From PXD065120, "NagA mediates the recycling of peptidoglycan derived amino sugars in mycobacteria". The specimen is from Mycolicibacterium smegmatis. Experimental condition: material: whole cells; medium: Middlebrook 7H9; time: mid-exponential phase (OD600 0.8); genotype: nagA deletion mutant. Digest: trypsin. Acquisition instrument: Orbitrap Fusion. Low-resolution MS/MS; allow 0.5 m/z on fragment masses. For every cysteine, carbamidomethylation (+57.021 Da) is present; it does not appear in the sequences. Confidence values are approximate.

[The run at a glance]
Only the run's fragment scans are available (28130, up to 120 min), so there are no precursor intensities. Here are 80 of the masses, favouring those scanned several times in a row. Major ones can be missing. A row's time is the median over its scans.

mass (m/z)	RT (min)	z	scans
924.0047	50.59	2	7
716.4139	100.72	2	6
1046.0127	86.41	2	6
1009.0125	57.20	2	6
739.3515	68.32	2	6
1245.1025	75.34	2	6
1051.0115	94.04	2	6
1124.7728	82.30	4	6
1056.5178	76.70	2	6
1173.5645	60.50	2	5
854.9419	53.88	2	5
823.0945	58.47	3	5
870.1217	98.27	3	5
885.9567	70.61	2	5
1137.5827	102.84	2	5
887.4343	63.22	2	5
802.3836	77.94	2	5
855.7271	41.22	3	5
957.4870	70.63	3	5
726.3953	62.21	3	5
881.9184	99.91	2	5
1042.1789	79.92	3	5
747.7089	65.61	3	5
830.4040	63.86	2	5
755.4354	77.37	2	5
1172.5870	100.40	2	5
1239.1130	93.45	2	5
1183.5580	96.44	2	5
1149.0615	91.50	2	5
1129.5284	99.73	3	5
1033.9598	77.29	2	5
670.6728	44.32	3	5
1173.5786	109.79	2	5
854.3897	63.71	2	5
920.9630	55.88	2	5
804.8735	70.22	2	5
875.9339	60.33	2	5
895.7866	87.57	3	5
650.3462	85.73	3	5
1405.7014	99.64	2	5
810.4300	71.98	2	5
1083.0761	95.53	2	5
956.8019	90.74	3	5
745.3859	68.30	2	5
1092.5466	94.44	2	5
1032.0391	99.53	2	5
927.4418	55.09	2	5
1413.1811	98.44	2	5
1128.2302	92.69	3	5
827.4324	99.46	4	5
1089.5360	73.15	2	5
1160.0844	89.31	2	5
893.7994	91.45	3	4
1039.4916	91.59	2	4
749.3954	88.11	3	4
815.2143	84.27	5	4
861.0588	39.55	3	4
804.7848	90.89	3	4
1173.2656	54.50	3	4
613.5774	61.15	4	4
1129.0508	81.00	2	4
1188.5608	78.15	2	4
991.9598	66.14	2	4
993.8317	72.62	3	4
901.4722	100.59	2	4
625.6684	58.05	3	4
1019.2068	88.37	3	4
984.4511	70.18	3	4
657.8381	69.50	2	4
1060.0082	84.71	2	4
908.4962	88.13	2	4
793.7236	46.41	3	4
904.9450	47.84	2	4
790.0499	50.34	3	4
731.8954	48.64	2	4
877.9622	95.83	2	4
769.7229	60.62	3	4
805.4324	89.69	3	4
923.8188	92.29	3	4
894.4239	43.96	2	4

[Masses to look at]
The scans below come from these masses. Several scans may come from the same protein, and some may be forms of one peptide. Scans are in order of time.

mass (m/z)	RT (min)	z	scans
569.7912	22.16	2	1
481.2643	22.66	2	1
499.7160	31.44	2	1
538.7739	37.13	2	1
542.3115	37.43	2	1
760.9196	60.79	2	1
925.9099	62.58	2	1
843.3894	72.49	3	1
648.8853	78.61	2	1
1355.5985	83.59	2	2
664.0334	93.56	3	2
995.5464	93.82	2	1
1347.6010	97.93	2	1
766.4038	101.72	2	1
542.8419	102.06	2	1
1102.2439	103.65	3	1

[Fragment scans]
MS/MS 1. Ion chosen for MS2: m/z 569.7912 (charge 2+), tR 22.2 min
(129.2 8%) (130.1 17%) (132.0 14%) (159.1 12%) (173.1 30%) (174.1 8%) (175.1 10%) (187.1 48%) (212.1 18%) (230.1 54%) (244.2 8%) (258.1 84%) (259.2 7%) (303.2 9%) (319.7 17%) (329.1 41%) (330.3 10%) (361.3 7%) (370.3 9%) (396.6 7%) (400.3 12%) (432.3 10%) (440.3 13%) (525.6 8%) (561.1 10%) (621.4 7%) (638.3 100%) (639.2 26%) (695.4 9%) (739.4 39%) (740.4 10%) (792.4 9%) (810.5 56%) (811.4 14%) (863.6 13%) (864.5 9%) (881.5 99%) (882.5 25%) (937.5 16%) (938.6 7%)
Top hit: AWAATPTHQR (very high, 99%)
Peak assignments:
ion	m/z
imm W	159.1
y1	175.1
a2	230.1
b2	258.1
y2	303.2
y5^2	319.7
b3	329.1
y6-18^2	361.3
y6^2	370.3
b4	400.3
y8-18^2	432.3
y3	440.3
precursor-18^2	561.1
y5-17	621.4
y5	638.3
y5 isotope	639.2
y6	739.4
y6 isotope	740.4
y7-18	792.4
y7	810.5
y7 isotope	811.4
y8	881.5
y8 isotope	882.5

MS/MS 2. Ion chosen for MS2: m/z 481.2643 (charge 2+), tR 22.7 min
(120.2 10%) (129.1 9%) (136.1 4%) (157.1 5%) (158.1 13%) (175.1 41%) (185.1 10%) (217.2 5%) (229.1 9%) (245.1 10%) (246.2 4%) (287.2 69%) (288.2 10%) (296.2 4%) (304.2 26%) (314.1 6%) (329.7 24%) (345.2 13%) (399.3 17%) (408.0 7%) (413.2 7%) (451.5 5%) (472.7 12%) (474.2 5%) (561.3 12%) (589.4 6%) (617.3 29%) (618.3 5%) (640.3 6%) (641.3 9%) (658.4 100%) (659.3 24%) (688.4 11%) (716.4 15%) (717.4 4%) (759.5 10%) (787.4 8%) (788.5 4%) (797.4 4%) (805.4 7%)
Top hit: FRPSEVAR (very high, 99%)
Peak assignments:
ion	m/z
y1-18	157.1
y1-17	158.1
y1	175.1
y2-17	229.1
y2	246.2
b2-17	287.2
b2	304.2
y6^2	329.7
y3	345.2
y7^2	408.0
y4	474.2
y5	561.3
a5	589.4
b5	617.3
b5 isotope	618.3
y6-18	640.3
y6-17	641.3
y6	658.4
y6 isotope	659.3
a6	688.4
b6	716.4
b6 isotope	717.4
b7	787.4
b7 isotope	788.5
y7-17	797.4

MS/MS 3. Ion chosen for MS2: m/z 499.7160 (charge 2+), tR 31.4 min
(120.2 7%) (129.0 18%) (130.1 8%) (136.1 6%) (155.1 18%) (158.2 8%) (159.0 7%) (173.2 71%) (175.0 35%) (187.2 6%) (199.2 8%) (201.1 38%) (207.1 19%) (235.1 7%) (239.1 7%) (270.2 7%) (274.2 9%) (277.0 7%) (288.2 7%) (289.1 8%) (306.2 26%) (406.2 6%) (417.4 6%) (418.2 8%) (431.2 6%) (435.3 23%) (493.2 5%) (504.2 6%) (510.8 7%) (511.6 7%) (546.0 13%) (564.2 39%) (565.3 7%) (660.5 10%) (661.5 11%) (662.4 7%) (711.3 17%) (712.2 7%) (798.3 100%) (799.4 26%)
Top hit: AESFEEMR (very high, 99%)
Peak assignments:
ion	m/z
imm F	120.2
y1-17	158.2
a2	173.2
y1	175.0
b2	201.1
b3-18	270.2
y2-17	289.1
y2	306.2
y3 or b4	435.3
y4	564.2
y4 isotope	565.3
y5	711.3
y5 isotope	712.2
y6	798.3
y6 isotope	799.4

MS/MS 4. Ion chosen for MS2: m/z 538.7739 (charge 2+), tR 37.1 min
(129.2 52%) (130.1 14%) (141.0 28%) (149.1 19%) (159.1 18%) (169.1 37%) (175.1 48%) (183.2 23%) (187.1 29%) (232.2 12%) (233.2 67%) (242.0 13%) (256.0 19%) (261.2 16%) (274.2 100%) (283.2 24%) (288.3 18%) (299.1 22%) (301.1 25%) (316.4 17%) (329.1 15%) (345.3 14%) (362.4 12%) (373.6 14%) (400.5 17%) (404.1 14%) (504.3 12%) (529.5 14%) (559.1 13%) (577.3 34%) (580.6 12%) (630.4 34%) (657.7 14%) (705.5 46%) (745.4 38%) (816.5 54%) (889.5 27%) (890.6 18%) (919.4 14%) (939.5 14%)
Top hit: M(+15.99)IADAGIDVR (very high, 99%)
Peak assignments:
ion	m/z
y1	175.1
a2	233.2
b2	261.2
y2	274.2
y6	630.4
y7	745.4
y8	816.5

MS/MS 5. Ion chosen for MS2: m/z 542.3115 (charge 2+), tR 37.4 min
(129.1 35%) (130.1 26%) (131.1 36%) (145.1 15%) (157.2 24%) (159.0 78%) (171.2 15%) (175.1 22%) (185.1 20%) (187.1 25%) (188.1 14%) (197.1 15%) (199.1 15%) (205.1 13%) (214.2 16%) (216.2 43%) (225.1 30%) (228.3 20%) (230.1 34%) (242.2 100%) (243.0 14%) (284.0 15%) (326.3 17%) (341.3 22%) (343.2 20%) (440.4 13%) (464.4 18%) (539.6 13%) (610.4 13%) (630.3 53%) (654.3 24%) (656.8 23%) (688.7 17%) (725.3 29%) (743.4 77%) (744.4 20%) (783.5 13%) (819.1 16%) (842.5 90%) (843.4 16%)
Top hit: LQVLASEAPR (very high, 99%)
Peak assignments:
ion	m/z
y1-18	157.2
y1	175.1
a2	214.2
b2-17	225.1
b2	242.2
b3	341.3
y3	343.2
y6	630.3
y7	743.4
y7 isotope	744.4
y8	842.5
y8 isotope	843.4

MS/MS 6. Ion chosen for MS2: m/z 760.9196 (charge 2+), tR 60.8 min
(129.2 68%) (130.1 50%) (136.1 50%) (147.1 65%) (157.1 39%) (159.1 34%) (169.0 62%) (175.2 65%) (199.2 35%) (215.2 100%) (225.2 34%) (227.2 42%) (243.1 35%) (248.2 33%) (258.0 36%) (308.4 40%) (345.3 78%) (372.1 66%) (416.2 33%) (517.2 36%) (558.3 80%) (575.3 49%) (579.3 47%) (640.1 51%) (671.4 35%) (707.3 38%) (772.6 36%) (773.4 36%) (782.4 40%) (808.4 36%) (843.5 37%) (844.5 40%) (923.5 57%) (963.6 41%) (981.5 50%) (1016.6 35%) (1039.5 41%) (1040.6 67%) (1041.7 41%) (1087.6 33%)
Top hit: ELELIDHIAAAPTK (very high, 99%)
Peak assignments:
ion	m/z
y1	147.1
a2	215.2
b2-18	225.2
b2	243.1
y2	248.2
y3	345.3
b3	372.1
y4	416.2
y6	558.3
y11^2	575.3
y12^2	640.1
y7	671.4
y8	808.4
y9	923.5
b8	963.6
b9-18	1016.6
b10-18	1087.6

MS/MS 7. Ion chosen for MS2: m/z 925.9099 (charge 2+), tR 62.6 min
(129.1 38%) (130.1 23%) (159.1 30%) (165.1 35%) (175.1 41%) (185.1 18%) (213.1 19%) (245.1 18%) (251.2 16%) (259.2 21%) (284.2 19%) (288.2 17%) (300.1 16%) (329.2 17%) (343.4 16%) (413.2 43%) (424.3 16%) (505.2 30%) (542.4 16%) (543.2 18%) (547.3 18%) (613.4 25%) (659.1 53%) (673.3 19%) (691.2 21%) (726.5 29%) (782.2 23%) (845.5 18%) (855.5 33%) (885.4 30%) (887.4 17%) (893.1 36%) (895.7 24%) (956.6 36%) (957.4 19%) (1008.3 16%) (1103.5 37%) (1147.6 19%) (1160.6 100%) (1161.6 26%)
Top hit: M(+15.99)QDNWGFTELAEHTR (very high, 99%)
Peak assignments:
ion	m/z
imm W	159.1
y1	175.1
b2-17 or y2-17	259.2
y3	413.2
b4	505.2
y4	542.4
y5	613.4
b5-18	673.3
b5	691.2
y6	726.5
y7	855.5
y8	956.6
y8 isotope	957.4
y9	1103.5
y10	1160.6
y10 isotope	1161.6

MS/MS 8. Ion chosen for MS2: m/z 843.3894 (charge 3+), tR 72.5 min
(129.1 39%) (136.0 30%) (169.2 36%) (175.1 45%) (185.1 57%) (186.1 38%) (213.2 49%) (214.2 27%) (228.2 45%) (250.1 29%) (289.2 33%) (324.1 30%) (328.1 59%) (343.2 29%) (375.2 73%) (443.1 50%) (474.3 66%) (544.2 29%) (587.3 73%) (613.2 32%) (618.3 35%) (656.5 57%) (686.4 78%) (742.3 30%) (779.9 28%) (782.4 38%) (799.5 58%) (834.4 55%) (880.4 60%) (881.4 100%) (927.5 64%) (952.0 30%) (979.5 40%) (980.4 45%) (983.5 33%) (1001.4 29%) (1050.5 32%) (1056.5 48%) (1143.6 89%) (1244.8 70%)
Top hit: GHEITDEVIDGPQSAVFDEAENR (high, 90%)
Peak assignments:
ion	m/z
y2-18^2	136.0
y1	175.1
y2	289.2
b3	324.1
y5	618.3
b7	782.4
y7	880.4
b8	881.4
y8	979.5
y9	1050.5

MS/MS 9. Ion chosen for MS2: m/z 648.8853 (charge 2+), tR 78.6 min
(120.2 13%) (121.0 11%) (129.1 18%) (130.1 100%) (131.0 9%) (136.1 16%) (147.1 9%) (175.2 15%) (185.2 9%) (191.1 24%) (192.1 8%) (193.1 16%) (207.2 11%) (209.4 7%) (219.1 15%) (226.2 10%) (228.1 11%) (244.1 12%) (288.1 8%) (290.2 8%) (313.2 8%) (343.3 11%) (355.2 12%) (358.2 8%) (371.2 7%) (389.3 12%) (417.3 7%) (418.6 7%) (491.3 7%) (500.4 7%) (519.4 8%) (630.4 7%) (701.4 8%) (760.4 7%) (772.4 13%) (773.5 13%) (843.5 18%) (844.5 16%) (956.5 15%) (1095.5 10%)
Top hit: GAVLLAAAQIVDR (very high, 99%)
Peak assignments:
ion	m/z
b2	129.1
y1	175.2
b3	228.1
y2	290.2
a4	313.2
y3-18	371.2
y3	389.3
y5	630.4
y6	701.4
y7	772.4
y8	843.5
y9	956.5

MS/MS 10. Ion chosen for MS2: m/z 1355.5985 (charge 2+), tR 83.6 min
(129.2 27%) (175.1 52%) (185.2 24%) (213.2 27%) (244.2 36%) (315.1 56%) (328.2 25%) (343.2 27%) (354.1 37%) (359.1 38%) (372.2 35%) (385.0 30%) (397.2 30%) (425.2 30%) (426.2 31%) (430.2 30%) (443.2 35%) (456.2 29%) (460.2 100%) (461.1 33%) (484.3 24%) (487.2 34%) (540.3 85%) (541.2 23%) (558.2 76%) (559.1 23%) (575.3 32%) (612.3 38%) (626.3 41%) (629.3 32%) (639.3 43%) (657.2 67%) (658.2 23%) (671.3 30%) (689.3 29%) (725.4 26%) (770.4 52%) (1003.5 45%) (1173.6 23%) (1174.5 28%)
Top hit: AGADGADVLVTDTWTSM(+15.99)GQENDGLDR (high, 90%)
Peak assignments:
ion	m/z
b2	129.2
y1	175.1
b4	315.1
b5-18	354.1
b5	372.2
b6-18	425.2
b6	443.2
y4	460.2
y4 isotope	461.1
b7-18	540.3
b7-18 isotope	541.2
b7	558.2
b7 isotope	559.1
y5	575.3
a8	629.3
b8-18	639.3
b8	657.2
b8 isotope	658.2
y6-18	671.3
y6	689.3
b9	770.4
y9	1003.5

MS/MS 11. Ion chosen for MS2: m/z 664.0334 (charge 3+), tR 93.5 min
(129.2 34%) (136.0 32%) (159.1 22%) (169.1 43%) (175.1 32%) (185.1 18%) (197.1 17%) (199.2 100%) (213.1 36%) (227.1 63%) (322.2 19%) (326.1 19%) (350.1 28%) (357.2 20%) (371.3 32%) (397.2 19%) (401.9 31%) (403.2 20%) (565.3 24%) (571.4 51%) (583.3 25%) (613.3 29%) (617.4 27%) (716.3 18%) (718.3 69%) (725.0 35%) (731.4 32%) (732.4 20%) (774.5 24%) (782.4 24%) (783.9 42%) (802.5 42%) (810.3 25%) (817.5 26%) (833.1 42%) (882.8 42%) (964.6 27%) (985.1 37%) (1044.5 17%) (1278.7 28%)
Top hit: LIVTDGIADKFTEALVER (very high, 99%)
Peak assignments:
ion	m/z
y1	175.1
a2	199.2
b2	227.1
b3	326.1
y3	403.2
a6	571.4
y13^2	725.0
y14^2	782.4
y7	817.5
y15^2	833.1
y16^2	882.8
y8	964.6
y11	1278.7

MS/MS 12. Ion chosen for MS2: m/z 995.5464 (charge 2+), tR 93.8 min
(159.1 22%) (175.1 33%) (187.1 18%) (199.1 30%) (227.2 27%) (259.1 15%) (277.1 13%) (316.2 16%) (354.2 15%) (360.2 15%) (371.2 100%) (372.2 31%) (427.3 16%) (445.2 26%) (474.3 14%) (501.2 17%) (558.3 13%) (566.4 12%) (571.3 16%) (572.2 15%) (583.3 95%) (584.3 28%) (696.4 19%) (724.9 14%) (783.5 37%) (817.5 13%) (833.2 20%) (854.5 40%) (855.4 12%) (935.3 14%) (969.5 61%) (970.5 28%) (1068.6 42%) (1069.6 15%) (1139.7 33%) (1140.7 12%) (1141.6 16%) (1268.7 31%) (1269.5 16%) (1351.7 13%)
Same neutral mass as scan 11, in a different charge state and at about the same time. The peaks in common include scan 11's b2, y1, y7, y13^2 and y15^2.
Top hit: LIVTDGIADKFTEALVER (high, 90%)
Peak assignments:
ion	m/z
y1	175.1
a2	199.1
b2	227.2
b4	427.3
a6	571.3
y12^2	696.4
y13^2	724.9
b8	783.5
y7	817.5
y15^2	833.2

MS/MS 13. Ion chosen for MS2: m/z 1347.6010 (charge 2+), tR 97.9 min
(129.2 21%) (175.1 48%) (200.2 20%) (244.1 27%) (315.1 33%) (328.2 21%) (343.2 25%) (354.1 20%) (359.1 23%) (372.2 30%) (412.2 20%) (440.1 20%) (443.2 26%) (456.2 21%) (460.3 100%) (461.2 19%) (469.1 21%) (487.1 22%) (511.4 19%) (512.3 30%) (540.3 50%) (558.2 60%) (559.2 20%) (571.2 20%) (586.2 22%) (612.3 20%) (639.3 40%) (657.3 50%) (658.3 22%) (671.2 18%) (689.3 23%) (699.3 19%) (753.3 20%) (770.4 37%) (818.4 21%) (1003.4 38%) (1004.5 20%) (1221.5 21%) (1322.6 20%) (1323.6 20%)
Against scan 10, the neutral mass is about 15.99 Da lighter. The peaks in common include scan 10's b6, b7, b8, b9, y1, y4, y6 and y9.
Top hit: AGADGADVLVTDTWTSMGQENDGLDR (very high, 99%)
Peak assignments:
ion	m/z
b2	129.2
y1	175.1
b3	200.2
b4	315.1
b5-18	354.1
b5	372.2
b6	443.2
y4	460.3
y4 isotope	461.2
b7-18	540.3
b7	558.2
b7 isotope	559.2
b8-18	639.3
b8	657.3
b8 isotope	658.3
y6	689.3
b9-17	753.3
b9	770.4
y7	818.4
y9	1003.4
y9 isotope	1004.5
y11	1221.5
y12	1322.6
y12 isotope	1323.6

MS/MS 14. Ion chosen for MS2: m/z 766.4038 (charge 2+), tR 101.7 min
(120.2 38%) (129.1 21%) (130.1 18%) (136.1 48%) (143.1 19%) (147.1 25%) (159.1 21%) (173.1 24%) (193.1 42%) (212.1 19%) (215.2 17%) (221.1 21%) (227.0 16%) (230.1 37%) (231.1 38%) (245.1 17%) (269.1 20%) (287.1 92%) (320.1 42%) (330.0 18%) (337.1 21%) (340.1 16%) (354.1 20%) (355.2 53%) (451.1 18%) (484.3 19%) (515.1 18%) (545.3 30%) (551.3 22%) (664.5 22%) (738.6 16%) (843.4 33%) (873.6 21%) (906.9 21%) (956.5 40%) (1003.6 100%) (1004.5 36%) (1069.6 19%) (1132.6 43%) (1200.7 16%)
Top hit: DNGIEPEIIQYLK (very high, 99%)
Peak assignments:
ion	m/z
y1-18	129.1
imm Y	136.1
y1	147.1
b2-18	212.1
b2	230.1
b3-18	269.1
b3	287.1
y4	551.3
y5	664.5
y8	1003.6
y8 isotope	1004.5
y9	1132.6

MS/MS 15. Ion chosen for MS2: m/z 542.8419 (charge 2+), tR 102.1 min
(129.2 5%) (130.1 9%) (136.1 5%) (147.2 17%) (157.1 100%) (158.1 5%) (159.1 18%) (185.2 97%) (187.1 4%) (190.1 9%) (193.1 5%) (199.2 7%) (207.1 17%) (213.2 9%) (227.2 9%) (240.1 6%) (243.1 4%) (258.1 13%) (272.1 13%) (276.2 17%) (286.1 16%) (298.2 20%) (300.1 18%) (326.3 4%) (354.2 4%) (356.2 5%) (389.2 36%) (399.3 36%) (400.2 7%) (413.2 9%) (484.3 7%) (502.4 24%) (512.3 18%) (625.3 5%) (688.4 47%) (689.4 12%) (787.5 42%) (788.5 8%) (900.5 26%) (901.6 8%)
Top hit: ALLVWLLEK (very high, 99%)
Peak assignments:
ion	m/z
y1-18	129.2
y1-17	130.1
y1	147.2
a2	157.1
imm W	159.1
b2	185.2
y2-18	258.1
y2	276.2
b3	298.2
y3	389.2
y4-18	484.3
y4	502.4
y5	688.4
y5 isotope	689.4
y6	787.5
y6 isotope	788.5
y7	900.5
y7 isotope	901.6

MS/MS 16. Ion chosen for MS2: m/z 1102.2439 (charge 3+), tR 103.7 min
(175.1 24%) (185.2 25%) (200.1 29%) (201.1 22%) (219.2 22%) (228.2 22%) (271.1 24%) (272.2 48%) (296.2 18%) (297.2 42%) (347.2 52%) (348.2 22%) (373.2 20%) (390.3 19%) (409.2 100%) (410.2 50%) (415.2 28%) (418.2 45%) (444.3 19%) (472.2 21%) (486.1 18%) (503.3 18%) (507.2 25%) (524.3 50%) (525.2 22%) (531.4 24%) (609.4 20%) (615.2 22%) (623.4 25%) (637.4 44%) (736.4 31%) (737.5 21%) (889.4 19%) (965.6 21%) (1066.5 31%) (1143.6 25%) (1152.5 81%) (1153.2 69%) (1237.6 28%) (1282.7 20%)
Top hit: FAQALTEAGLPAGALNLVIGDSETGTAIVDHPR (very high, 99%)
Peak assignments:
ion	m/z
y1	175.1
b2	219.2
y2	272.2
b3	347.2
y3	409.2
b4	418.2
a5	503.3
y4-17	507.2
y4	524.3
y4 isotope	525.2
b5	531.4
b6-17	615.2
y5	623.4
y6	736.4
b9	889.4
y9	965.6
y10	1066.5
y23^2	1152.5
y25^2	1237.6
y12	1282.7

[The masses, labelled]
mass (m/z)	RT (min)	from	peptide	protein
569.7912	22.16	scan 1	AWAATPTHQR	Aldehyde dehydrogenase, thermostable (A0R6V7)
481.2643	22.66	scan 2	FRPSEVAR	Amino acid-binding ACT (I7FJ13)
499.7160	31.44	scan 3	AESFEEMR	bfr
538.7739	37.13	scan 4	M(+15.99)IADAGIDVR	arsenate reductase (glutathione/glutaredoxin) (I7GE44)
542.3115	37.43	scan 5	LQVLASEAPR	Amino acid-binding ACT (I7FJ13)
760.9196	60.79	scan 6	ELELIDHIAAAPTK	Amino acid-binding ACT (I7FJ13)
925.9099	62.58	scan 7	M(+15.99)QDNWGFTELAEHTR	bfr
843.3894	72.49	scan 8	GHEITDEVIDGPQSAVFDEAENR	argF
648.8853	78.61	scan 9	GAVLLAAAQIVDR	Aldehyde dehydrogenase, thermostable (A0R6V7)
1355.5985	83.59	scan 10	AGADGADVLVTDTWTSM(+15.99)GQENDGLDR	argF
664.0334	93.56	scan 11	LIVTDGIADKFTEALVER	Aldehyde dehydrogenase, thermostable (A0R6V7)
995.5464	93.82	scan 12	LIVTDGIADKFTEALVER	Aldehyde dehydrogenase, thermostable (A0R6V7)
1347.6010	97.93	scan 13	AGADGADVLVTDTWTSMGQENDGLDR	argF
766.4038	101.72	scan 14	DNGIEPEIIQYLK	arsenate reductase (glutathione/glutaredoxin) (I7GE44)
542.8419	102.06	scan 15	ALLVWLLEK	argF
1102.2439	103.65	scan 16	FAQALTEAGLPAGALNLVIGDSETGTAIVDHPR	Aldehyde dehydrogenase, thermostable (A0R6V7)

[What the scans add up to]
- Scans 1, 9, 11, 12 and 16: 4 peptides of Aldehyde dehydrogenase, thermostable (MSMEG_6687, A0R6V7). These scans cover residues 58-80, 187-219 and 289-306 of its 487 residues.
- Scans 2, 5 and 6: 3 peptides of Amino acid-binding ACT (MSMEI_2303, I7FJ13). These scans cover residues 88-101, 105-114 and 199-206 of its 219 residues.
- Scans 3 and 7: 2 peptides of Bacterioferritin (bfr, I7G9Y1). These scans cover residues 31-53 of its 161 residues.
- Scans 4 and 14: 2 peptides of arsenate reductase (glutathione/glutaredoxin) (MSMEI_5279, I7GE44). These scans cover residues 25-37 and 48-57 of its 115 residues.
- Scans 8, 10, 13 and 15: 3 peptides of Ornithine carbamoyltransferase (argF, A0QYS8). These scans cover residues 213-238, 270-292 and 298-306 of its 307 residues.